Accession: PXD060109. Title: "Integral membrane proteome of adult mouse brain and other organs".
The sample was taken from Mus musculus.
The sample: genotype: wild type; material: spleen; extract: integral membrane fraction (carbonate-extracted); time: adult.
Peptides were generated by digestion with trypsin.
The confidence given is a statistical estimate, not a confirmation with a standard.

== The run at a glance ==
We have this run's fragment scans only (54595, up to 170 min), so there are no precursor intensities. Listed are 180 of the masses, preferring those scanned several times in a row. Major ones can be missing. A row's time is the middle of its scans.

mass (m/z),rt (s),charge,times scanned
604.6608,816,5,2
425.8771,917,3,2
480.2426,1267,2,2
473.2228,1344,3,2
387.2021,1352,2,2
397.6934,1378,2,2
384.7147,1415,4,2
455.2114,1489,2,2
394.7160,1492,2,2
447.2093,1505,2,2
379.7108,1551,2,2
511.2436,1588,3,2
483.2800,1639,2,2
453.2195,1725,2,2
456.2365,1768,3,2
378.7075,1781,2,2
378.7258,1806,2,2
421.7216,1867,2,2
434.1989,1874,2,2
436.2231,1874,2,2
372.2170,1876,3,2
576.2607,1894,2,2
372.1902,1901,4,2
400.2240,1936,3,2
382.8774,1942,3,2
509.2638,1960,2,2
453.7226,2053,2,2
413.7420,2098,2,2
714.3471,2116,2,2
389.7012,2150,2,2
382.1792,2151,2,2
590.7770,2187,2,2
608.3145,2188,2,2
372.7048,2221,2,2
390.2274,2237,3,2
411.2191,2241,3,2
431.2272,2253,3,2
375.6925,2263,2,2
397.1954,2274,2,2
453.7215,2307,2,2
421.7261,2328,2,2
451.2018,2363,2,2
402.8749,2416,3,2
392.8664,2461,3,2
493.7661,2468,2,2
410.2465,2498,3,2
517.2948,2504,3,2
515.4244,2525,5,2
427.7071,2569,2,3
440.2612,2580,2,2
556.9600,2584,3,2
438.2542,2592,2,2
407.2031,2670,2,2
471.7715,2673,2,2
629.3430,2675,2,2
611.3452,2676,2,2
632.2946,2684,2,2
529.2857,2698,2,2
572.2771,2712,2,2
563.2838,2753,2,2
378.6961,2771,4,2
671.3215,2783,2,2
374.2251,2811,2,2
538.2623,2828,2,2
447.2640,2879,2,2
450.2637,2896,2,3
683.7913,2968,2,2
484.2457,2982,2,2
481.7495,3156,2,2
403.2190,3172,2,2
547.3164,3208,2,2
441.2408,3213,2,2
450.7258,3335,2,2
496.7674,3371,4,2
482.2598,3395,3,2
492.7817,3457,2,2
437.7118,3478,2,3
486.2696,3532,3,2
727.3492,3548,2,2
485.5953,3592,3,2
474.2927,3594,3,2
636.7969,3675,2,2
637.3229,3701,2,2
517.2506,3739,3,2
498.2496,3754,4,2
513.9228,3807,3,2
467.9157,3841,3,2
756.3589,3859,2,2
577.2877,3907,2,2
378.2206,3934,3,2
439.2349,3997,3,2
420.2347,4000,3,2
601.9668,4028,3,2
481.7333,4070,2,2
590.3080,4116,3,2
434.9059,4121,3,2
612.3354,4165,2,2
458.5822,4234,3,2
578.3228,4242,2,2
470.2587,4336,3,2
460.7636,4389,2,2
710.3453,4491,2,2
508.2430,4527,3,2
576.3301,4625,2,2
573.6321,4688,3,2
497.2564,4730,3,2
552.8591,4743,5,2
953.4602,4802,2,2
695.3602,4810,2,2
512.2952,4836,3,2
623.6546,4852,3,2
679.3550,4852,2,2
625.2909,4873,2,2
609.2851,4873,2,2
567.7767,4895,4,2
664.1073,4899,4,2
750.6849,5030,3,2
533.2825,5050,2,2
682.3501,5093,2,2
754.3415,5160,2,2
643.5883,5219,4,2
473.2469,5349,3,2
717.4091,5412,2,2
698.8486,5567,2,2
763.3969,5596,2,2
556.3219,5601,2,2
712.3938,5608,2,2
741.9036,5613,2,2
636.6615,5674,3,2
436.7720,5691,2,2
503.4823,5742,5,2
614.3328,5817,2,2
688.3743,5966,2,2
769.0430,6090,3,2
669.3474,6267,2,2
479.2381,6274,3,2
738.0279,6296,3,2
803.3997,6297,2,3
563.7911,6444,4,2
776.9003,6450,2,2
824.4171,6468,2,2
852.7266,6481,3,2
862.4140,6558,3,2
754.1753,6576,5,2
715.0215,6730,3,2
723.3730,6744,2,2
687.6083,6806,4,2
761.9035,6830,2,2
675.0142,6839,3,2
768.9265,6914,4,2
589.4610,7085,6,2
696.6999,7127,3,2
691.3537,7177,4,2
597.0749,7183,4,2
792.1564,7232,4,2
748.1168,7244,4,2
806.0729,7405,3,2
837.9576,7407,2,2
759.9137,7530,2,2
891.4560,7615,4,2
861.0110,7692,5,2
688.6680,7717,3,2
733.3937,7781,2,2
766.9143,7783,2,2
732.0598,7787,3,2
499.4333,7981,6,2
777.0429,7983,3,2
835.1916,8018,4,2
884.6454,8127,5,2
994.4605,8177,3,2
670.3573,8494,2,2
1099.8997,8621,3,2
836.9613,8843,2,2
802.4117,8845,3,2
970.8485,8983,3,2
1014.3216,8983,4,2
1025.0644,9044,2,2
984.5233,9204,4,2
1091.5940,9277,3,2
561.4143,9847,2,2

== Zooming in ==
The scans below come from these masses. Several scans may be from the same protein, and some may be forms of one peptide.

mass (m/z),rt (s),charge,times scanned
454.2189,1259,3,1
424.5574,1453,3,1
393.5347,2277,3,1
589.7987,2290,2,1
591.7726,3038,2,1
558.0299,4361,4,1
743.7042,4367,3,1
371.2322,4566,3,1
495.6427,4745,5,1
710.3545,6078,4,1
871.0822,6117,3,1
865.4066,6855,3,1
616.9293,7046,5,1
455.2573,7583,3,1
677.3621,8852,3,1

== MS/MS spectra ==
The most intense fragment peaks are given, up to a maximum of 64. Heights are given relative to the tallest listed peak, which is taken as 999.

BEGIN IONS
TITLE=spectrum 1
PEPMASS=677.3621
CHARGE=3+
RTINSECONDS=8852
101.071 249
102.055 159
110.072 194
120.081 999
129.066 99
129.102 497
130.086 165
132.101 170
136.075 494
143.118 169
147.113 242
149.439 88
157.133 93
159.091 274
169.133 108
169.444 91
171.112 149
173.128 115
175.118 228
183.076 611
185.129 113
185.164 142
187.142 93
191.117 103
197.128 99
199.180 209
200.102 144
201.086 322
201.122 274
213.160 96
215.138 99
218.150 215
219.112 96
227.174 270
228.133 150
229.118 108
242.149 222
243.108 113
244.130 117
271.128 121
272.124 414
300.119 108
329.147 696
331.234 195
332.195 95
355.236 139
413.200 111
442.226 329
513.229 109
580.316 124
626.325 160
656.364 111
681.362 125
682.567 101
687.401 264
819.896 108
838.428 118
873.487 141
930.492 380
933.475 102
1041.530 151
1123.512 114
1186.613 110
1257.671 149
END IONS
Peptide matches:
* [+42.0106]-SAAGILAFAQQGWEQVLAK	very high
Fragment annotation:
101.071 → imm Q
102.055 → a1
120.081 → imm F
129.066 → internal AG
129.102 → y1-18
130.086 → y1-17
143.118 → internal GI-28
147.113 → y1
157.133 → internal LA-28
159.091 → imm W
171.112 → internal GI
183.076 → b2-18
185.129 → internal LA
185.164 → internal VL-28
191.117 → internal AF-28
199.180 → internal IL-28
200.102 → internal AQ
201.086 → b2
201.122 → y2-17
213.160 → internal VL
218.150 → y2
219.112 → internal AF
227.174 → internal IL
228.133 → internal QV
242.149 → internal AGI
244.130 → a3
272.124 → b3
329.147 → b4
331.234 → y3
332.195 → internal LAF
355.236 → internal AGIL
442.226 → b5
687.401 → y6
873.487 → y7
930.492 → y8
1041.530 → y9-17
1186.613 → y10
1257.671 → y11

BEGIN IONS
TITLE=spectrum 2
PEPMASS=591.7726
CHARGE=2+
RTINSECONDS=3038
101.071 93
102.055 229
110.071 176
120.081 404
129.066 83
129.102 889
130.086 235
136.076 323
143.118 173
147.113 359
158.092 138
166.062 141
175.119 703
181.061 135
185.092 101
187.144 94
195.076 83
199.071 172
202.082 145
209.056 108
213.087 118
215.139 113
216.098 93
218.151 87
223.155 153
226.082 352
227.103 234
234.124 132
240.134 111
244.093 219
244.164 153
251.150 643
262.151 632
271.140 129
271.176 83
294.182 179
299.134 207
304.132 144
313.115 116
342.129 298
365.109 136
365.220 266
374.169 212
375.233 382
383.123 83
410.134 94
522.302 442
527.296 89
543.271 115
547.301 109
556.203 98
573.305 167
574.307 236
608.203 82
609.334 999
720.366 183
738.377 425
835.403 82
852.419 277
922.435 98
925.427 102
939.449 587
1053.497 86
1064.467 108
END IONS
Peptide matches:
* ENSNESFISR	very high
Fragment annotation:
102.055 → a1
120.081 → imm F
158.092 → y1-17
175.119 → y1
202.082 → internal NS
216.098 → a2
226.082 → b2-18
244.093 → b2
262.151 → y2
313.115 → b3-18
375.233 → y3
522.302 → y4
556.203 → b5-18
609.334 → y5
720.366 → y6-18
738.377 → y6
852.419 → y7
939.449 → y8
1053.497 → y9

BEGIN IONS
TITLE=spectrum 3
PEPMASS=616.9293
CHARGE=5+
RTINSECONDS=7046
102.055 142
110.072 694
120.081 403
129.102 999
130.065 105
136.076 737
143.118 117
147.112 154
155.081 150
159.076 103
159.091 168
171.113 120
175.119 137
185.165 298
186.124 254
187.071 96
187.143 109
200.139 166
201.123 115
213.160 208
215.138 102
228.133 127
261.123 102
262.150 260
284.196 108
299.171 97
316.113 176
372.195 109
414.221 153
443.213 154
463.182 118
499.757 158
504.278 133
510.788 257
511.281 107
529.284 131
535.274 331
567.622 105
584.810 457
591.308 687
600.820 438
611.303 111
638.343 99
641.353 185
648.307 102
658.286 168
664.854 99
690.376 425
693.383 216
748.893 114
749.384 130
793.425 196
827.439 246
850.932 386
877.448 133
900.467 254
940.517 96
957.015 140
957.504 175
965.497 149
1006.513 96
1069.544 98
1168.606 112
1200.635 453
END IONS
Peptide matches:
* YKNDHINLAVLVDAEGKPYLHVSLESR	very high
Fragment annotation:
102.055 → imm E
110.072 → imm H
136.076 → imm Y
143.118 → internal AV-28
159.076 → internal DA-28
171.113 → internal AV
175.119 → y1
185.165 → internal VL-28
186.124 → internal GK
187.071 → internal DA
200.139 → internal IN-28
201.123 → internal SL
213.160 → internal VL
228.133 → internal IN
261.123 → b4^2+
262.150 → y2
284.196 → internal LAV
299.171 → internal NLA
316.113 → internal DAE
414.221 → y7^2+
443.213 → b7^2+
499.757 → b8^2+
504.278 → y4
529.284 → y14^3+
535.274 → b9^2+
567.622 → y15^3+
584.810 → b10^2+
591.308 → y5
600.820 → y10^2+
638.343 → y17^3+
641.353 → b11^2+
658.286 → b5
690.376 → y6
693.383 → y12^2+
748.893 → y13-18^2+
749.384 → y13-17^2+
793.425 → y14^2+
827.439 → y7
850.932 → y15^2+
900.467 → y16^2+
940.517 → y8
957.015 → y17^2+
1069.544 → b9
1168.606 → b10
1200.635 → y10

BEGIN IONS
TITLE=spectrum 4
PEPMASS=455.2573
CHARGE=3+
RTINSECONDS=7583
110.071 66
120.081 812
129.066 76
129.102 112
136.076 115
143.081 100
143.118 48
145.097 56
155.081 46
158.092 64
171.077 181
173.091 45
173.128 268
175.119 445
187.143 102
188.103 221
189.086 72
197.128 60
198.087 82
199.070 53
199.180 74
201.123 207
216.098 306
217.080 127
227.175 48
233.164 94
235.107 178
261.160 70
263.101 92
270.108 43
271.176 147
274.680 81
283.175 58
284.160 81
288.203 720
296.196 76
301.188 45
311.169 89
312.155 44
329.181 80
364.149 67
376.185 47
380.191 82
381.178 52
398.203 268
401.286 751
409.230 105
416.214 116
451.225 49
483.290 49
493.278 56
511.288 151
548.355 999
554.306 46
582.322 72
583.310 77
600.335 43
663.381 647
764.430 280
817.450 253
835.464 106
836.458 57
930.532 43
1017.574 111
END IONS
Peptide matches:
* NTLSLATDFIIR	very high
Fragment annotation:
120.081 → imm F
145.097 → internal AT-28
155.081 → internal AT-18
158.092 → y1-17
173.091 → internal AT
173.128 → internal LS-28
175.119 → y1
188.103 → a2
189.086 → internal TD-28
198.087 → b2-18
199.070 → b2-17
199.180 → internal II-28
201.123 → internal LS
216.098 → b2
217.080 → internal TD
227.175 → internal II
233.164 → internal FI-28
235.107 → internal DF-28
261.160 → internal FI
263.101 → internal DF
271.176 → y2-17
274.680 → y4^2+
288.203 → y2
301.188 → a3
311.169 → b3-18
312.155 → b3-17
329.181 → b3
364.149 → internal TDF
376.185 → internal DFI
398.203 → b4-18
401.286 → y3
409.230 → y7-18^2+
416.214 → b4
511.288 → b5-18
548.355 → y4
582.322 → b6-18
583.310 → b6-17
600.335 → b6
663.381 → y5
764.430 → y6
817.450 → y7-18
835.464 → y7
930.532 → y8-18
1017.574 → y9-18

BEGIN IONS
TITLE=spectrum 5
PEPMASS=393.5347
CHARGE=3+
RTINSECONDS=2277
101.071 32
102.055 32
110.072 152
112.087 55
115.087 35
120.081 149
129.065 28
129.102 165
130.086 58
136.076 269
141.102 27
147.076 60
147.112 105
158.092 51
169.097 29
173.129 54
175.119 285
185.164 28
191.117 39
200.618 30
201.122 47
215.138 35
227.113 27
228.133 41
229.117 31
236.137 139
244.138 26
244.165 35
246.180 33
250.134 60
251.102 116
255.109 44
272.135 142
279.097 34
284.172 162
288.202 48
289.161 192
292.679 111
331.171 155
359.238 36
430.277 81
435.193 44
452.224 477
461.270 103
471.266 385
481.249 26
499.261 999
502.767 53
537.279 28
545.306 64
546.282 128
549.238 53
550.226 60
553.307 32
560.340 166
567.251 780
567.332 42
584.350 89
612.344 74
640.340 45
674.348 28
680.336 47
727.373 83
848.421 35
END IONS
Peptide matches:
* SSRPAIDYNR	very high
Fragment annotation:
112.087 → imm R-17
136.076 → imm Y
141.102 → internal PA-28
147.076 → a2
158.092 → y1-17
169.097 → internal PA
175.119 → y1
201.122 → internal ID-28
229.117 → internal ID
244.138 → internal SR
250.134 → b5^2+
251.102 → internal DY-28
272.135 → y2-17
279.097 → internal DY
289.161 → y2
331.171 → b3
435.193 → y3-17
452.224 → y3
471.266 → a5
481.249 → b5-18
499.261 → b5
502.767 → y8^2+
537.279 → y9-18^2+
546.282 → y9^2+
549.238 → y4-18
550.226 → y4-17
567.251 → y4
584.350 → a6
612.344 → b6
680.336 → y5
727.373 → b7
848.421 → y7

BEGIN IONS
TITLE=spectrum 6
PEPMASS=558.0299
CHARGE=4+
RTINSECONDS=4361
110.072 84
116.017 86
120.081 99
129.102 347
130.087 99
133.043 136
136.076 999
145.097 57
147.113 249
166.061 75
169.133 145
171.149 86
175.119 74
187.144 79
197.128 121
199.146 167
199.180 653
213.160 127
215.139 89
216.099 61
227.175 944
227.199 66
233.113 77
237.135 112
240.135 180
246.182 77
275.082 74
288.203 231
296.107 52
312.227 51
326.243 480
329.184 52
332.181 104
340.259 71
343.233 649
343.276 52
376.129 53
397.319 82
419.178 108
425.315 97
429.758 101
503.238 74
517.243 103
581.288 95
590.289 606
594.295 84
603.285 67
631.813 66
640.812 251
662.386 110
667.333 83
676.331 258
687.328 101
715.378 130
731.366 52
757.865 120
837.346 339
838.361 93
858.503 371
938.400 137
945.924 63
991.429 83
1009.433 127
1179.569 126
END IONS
Peptide matches:
* LLLTNC[+57.0215]YATPSEDRHDPVK	very high
Fragment annotation:
110.072 → imm H
129.102 → y1-18
130.087 → y1-17
133.043 → imm C(cam)
136.076 → imm Y
147.113 → y1
169.133 → internal PV-28
187.144 → internal LT-28
197.128 → internal PV
199.180 → a2
215.139 → internal LT
216.099 → internal TN
227.175 → b2
246.182 → y2
275.082 → internal NC[+57.0215]
340.259 → b3
343.233 → y3
376.129 → internal TNC[+57.0215]
581.288 → y10-18^2+
590.289 → y10^2+
631.813 → y11-18^2+
640.812 → y11^2+
667.333 → y12-18^2+
676.331 → y12^2+
715.378 → b6
757.865 → y13^2+
1179.569 → y10

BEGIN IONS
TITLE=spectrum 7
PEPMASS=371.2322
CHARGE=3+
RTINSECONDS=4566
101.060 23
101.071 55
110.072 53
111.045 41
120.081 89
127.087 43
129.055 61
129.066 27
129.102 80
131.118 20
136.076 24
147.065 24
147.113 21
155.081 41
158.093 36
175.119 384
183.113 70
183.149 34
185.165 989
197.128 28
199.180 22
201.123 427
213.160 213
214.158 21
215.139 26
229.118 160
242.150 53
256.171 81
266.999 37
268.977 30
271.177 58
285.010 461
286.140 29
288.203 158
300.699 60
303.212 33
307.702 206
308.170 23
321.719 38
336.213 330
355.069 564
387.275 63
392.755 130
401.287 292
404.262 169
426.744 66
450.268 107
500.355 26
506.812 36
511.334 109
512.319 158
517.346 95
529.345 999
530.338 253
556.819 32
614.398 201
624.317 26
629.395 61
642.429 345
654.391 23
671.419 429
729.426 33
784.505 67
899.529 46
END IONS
Peptide matches:
* VLDLGPITKR	very high
Fragment annotation:
158.093 → y1-17
175.119 → y1
185.165 → a2
213.160 → b2
286.140 → internal DLG
303.212 → y2
307.702 → y5^2+
336.213 → y6^2+
392.755 → y7^2+
404.262 → y3
450.268 → y8^2+
506.812 → y9^2+
517.346 → y4
614.398 → y5
654.391 → y6-17
671.419 → y6
784.505 → y7
899.529 → y8

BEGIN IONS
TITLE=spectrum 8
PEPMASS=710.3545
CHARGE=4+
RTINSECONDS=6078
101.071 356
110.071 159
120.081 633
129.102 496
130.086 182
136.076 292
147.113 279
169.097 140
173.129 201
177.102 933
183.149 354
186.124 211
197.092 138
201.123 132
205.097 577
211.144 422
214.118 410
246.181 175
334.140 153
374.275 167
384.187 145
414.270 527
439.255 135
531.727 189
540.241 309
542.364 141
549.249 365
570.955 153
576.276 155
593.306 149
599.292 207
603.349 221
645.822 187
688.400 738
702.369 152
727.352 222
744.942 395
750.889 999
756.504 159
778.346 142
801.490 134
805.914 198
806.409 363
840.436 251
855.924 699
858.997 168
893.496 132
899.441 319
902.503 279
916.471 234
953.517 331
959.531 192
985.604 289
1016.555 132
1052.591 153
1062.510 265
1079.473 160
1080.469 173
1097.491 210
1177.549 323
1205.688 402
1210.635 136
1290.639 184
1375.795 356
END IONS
Peptide matches:
* QDLHVSDSQSLQPLLDC[+57.0215]GDNEIKVK	high
Fragment annotation:
101.071 → a1
110.071 → imm H
129.102 → y1-18
130.086 → y1-17
147.113 → y1
246.181 → y2
374.275 → y3
439.255 → internal PLLD
540.241 → b10-18^2+
549.249 → b10^2+
576.276 → b5-17
593.306 → b5
645.822 → y11^2+
702.369 → y12^2+
750.889 → y13^2+
778.346 → b7-17
805.914 → y14-18^2+
806.409 → y14-17^2+
902.503 → y8
1062.510 → y9
1079.473 → b10-18
1080.469 → b10-17
1097.491 → b10
1177.549 → y10
1290.639 → y11

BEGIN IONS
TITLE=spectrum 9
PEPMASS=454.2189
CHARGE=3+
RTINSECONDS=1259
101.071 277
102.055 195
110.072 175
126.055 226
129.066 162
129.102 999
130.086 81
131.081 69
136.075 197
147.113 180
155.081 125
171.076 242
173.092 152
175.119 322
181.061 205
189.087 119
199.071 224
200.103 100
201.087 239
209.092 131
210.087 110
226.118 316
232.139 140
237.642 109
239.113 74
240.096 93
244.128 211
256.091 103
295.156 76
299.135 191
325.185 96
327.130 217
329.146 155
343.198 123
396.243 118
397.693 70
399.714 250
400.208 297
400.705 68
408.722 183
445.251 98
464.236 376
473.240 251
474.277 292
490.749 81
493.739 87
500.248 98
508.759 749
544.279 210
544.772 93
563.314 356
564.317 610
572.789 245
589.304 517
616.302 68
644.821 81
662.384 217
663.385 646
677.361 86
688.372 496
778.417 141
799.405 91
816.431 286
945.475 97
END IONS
Peptide matches:
* ESGAAEQVDNKGR	very high
Fragment annotation:
101.071 → imm Q
102.055 → a1
129.066 → internal GA
173.092 → internal AE-28
175.119 → y1
189.087 → a2
199.071 → b2-18
200.103 → internal GAA
201.087 → internal AE
232.139 → y2
237.642 → y4^2+
256.091 → b3-18
295.156 → y5^2+
327.130 → b4-18
329.146 → internal AEQ
399.714 → y7-18^2+
400.208 → y7-17^2+
408.722 → y7^2+
464.236 → y8-18^2+
473.240 → y8^2+
474.277 → y4
500.248 → y9-17^2+
508.759 → y9^2+
544.279 → y10^2+
572.789 → y11^2+
589.304 → y5
616.302 → y12^2+
688.372 → y6
799.405 → y7-17
816.431 → y7
945.475 → y8

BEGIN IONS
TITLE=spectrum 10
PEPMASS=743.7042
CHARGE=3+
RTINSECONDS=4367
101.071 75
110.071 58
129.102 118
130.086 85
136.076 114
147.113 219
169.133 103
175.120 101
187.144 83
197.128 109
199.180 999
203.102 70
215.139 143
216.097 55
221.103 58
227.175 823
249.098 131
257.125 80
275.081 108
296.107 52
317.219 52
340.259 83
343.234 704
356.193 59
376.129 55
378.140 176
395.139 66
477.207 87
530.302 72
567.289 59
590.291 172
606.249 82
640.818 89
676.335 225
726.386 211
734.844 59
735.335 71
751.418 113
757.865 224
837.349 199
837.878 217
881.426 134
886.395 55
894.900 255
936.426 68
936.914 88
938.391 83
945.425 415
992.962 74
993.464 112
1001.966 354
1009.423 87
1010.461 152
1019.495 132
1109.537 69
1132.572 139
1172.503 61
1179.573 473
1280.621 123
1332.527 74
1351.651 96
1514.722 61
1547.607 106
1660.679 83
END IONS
Same neutral mass as scan 6, at another charge and at about the same time. Recurring here: scan 6's b3, y1, y3, y10, y10^2+, y11^2+, y12^2+ and y13^2+.
Peptide matches:
* LLLTNC[+57.0215]YATPSEDRHDPVK	very high
Fragment annotation:
110.071 → imm H
129.102 → y1-18
130.086 → y1-17
136.076 → imm Y
147.113 → y1
169.133 → internal PV-28
187.144 → internal LT-28
197.128 → internal PV
199.180 → a2
215.139 → internal LT
216.097 → internal TN
227.175 → b2
275.081 → internal NC[+57.0215]
340.259 → b3
343.234 → y3
376.129 → internal TNC[+57.0215]
395.139 → internal C[+57.0215]YA
590.291 → y10^2+
640.818 → y11^2+
676.335 → y12^2+
751.418 → y6
757.865 → y13^2+
837.878 → y14^2+
886.395 → y15-17^2+
894.900 → y15^2+
936.426 → y16-18^2+
936.914 → y16-17^2+
945.425 → y16^2+
992.962 → y17-18^2+
993.464 → y17-18^2+ isotope
1001.966 → y17^2+
1179.573 → y10
1280.621 → y11
1351.651 → y12
1514.722 → y13

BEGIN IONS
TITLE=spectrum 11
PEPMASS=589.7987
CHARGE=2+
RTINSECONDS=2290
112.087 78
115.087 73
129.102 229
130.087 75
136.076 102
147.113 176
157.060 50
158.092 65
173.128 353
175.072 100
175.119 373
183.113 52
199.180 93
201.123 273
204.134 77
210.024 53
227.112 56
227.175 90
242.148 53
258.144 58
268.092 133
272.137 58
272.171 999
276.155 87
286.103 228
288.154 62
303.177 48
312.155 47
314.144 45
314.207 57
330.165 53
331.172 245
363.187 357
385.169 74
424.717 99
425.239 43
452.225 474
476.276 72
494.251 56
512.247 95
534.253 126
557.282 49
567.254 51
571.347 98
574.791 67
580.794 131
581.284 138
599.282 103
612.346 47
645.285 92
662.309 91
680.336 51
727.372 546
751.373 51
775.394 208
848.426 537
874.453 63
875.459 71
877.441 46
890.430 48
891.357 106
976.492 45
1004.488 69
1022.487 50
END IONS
Same neutral mass as scan 5, at another charge and at about the same time. The peaks in common include that scan's b3, b6, b7, y1, y3, y4, y5 and y7.
Peptide matches:
* SSRPAIDYNR	very high
Fragment annotation:
112.087 → imm R-17
136.076 → imm Y
157.060 → b2-18
158.092 → y1-17
175.072 → b2
175.119 → y1
272.137 → y2-17
303.177 → a3
314.144 → b3-17
331.172 → b3
424.717 → y7^2+
452.225 → y3
494.251 → y8-17^2+
567.254 → y4
580.794 → precursor-18^2+
581.284 → precursor-17^2+
612.346 → b6
680.336 → y5
727.372 → b7
751.373 → y6
848.426 → y7
890.430 → b8
1004.488 → b9

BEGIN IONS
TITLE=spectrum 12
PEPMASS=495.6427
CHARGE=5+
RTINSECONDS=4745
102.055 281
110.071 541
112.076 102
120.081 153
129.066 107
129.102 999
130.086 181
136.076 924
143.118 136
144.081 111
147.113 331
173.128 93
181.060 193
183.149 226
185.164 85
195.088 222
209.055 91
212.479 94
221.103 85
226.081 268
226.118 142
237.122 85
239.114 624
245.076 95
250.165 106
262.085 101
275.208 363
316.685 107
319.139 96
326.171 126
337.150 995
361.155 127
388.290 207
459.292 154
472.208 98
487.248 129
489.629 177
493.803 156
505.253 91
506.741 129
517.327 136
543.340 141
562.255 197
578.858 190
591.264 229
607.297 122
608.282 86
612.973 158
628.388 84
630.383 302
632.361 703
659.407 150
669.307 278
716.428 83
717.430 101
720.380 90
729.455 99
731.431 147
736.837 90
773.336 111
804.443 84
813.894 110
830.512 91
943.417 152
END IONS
Peptide matches:
* ENGVTHPIDYHTTDYVDEIKK	high
Fragment annotation:
102.055 → a1
110.071 → imm H
129.102 → y1-18
130.086 → y1-17
136.076 → imm Y
147.113 → y1
226.081 → b2-18
250.165 → y4-18^2+
275.208 → y2
316.685 → y5^2+
326.171 → internal PID
388.290 → y3
612.973 → y15^3+
632.361 → y5
731.431 → y6
813.894 → y13^2+

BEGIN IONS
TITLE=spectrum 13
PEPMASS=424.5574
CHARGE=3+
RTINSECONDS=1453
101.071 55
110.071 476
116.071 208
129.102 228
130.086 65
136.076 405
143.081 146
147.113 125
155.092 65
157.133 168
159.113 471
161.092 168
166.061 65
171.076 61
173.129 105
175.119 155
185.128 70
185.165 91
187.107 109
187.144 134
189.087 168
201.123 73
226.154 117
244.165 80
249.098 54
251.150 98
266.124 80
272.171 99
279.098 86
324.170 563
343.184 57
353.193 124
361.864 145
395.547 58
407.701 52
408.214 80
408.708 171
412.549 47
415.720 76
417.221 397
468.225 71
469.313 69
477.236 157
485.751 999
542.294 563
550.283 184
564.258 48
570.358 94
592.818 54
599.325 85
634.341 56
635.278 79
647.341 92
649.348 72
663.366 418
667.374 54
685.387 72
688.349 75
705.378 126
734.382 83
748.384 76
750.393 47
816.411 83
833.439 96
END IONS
Peptide matches:
* STIHQGYGRPR	very high
Fragment annotation:
101.071 → imm Q
110.071 → imm H
136.076 → imm Y
161.092 → a2
171.076 → b2-18
175.119 → y1
189.087 → b2
251.150 → internal IH
266.124 → internal HQ
272.171 → y2
324.170 → y8^3+
353.193 → y6^2+
361.864 → y9^3+
395.547 → y10^3+
408.708 → y7-17^2+
417.221 → y7^2+
477.236 → y8-17^2+
485.751 → y8^2+
542.294 → y9^2+
592.818 → y10^2+
688.349 → y6-17
705.378 → y6
816.411 → y7-17
833.439 → y7

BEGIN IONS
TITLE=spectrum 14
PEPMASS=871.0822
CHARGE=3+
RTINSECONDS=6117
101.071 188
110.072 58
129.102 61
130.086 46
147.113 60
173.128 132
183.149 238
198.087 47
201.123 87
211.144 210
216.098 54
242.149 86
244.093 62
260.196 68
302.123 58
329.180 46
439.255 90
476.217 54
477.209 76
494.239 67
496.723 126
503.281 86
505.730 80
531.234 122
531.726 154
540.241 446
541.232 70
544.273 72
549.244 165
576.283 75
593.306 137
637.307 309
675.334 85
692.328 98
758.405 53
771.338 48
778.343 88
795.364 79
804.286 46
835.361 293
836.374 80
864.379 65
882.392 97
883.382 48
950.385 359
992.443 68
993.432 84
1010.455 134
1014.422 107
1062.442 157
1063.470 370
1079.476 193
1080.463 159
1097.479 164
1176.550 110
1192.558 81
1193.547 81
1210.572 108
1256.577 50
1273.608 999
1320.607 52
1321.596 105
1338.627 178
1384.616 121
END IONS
Compared with scan 8, the neutral mass is about 227.16 Da lighter. Recurring here: scan 8's b5, b10, b10^2+ and y1. Moved by the same mass, divided by the ion's charge: that scan's y8 to 675.334 (y6 here), y9 to 835.361 (y7 here), y10 to 950.385 (y8 here), y11 to 1063.470 (y9 here), y13^2+ to 637.307 (y11^2+ here).
Peptide matches:
* QDLHVSDSQSLQPLLDC[+57.0215]GDNEIK	very high
Fragment annotation:
101.071 → a1
110.072 → imm H
129.102 → y1-18
130.086 → y1-17
147.113 → y1
173.128 → internal SL-28
183.149 → internal PL-28
201.123 → internal SL
211.144 → internal PL
216.098 → a2
242.149 → internal LQ
244.093 → b2
260.196 → y2
329.180 → a3
439.255 → internal PLLD
476.217 → b4-18
477.209 → b4-17
494.239 → b4
496.723 → b9-18^2+
503.281 → y4
505.730 → b9^2+
540.241 → b10-18^2+
549.244 → b10^2+
576.283 → b5-17
593.306 → b5
637.307 → y11^2+
675.334 → y6
692.328 → y12-18^2+
778.343 → b7-17
795.364 → b7
835.361 → y7
864.379 → b8-18
882.392 → b8
950.385 → y8
992.443 → b9-18
993.432 → b9-17
1010.455 → b9
1063.470 → y9
1079.476 → b10-18
1080.463 → b10-17
1097.479 → b10
1176.550 → y10
1192.558 → b11-18
1193.547 → b11-17
1210.572 → b11
1256.577 → y11-17
1273.608 → y11
1320.607 → b12-18
1321.596 → b12-17
1338.627 → b12

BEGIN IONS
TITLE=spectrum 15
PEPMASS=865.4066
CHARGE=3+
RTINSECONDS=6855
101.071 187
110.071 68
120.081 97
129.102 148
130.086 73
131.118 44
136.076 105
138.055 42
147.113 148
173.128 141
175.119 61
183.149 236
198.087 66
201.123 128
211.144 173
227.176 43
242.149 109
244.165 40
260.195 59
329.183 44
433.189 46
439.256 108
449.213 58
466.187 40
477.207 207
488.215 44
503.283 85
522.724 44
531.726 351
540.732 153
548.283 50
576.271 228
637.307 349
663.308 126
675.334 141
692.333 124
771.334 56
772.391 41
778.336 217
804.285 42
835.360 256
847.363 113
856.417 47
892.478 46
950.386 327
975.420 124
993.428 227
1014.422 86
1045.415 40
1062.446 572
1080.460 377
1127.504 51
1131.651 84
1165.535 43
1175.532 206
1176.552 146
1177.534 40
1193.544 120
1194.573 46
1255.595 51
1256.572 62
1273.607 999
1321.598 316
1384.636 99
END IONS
Compared with scan 14, the neutral mass is about 17.03 Da lighter. Recurring here: scan 14's y2, y4, y6, y7, y8, y10, y11 and y11^2+. Moved by the same mass: scan 14's b4 to 477.207, b5 to 576.271, b7 to 778.336, b9 to 993.428, b10 to 1080.460.
Peptide matches:
* [-17.0265]-QDLHVSDSQSLQPLLDC[+57.0215]GDNEIK	very high
Fragment annotation:
101.071 → imm Q
110.071 → imm H
129.102 → y1-18
130.086 → y1-17
147.113 → y1
173.128 → internal SL-28
183.149 → internal PL-28
201.123 → internal SL
211.144 → internal PL
227.176 → internal LL
242.149 → internal LQ
260.195 → y2
329.183 → internal QSL
433.189 → b8^2+
439.256 → internal PLLD
449.213 → a4
477.207 → b4
488.215 → b9-18^2+
503.283 → y4
531.726 → b10-18^2+
540.732 → b10^2+
548.283 → a5
576.271 → b5
637.307 → y11^2+
663.308 → b6
675.334 → y6
692.333 → y12-18^2+
778.336 → b7
835.360 → y7
847.363 → b8-18
856.417 → y15-18^2+
950.386 → y8
975.420 → b9-18
993.428 → b9
1062.446 → b10-18
1080.460 → b10
1175.532 → b11-18
1176.552 → y10
1193.544 → b11
1255.595 → y11-18
1256.572 → y11-17
1273.607 → y11
1321.598 → b12
1384.636 → y12-17

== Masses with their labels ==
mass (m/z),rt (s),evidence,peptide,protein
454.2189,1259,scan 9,ESGAAEQVDNKGR,Ankfy1
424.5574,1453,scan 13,STIHQGYGRPR,Gp2
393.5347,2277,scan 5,SSRPAIDYNR,Gp2
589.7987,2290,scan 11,SSRPAIDYNR,Gp2
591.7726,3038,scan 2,ENSNESFISR,Ankfy1
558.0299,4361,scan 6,LLLTNC[+57.0215]YATPSEDRHDPVK,Gp2
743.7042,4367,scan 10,LLLTNC[+57.0215]YATPSEDRHDPVK,Gp2
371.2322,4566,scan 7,VLDLGPITKR,Gp2
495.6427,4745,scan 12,ENGVTHPIDYHTTDYVDEIKK,Vat1
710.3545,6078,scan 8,QDLHVSDSQSLQPLLDC[+57.0215]GDNEIKVK,Gp2
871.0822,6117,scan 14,QDLHVSDSQSLQPLLDC[+57.0215]GDNEIK,Gp2
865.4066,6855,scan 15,[-17.0265]-QDLHVSDSQSLQPLLDC[+57.0215]GDNEIK,Gp2
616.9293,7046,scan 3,YKNDHINLAVLVDAEGKPYLHVSLESR,Kiaa2013
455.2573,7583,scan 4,NTLSLATDFIIR,Gp2
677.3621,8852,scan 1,[+42.0106]-SAAGILAFAQQGWEQVLAK,Scfd2

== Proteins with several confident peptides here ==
- Scans 2 and 9: 2 peptides of Rabankyrin-5 (Ankfy1, Q810B6). These scans cover residues 44-53 and 860-872 of its 1169 residues.
- Scans 4, 5, 6, 7, 8, 10, 11, 13, 14 and 15: 7 peptides of Pancreatic secretory granule membrane major glycoprotein GP2 (Gp2, Q9D733). These scans cover residues 22-32, 207-231, 293-304, 390-408 and 478-497 of its 531 residues.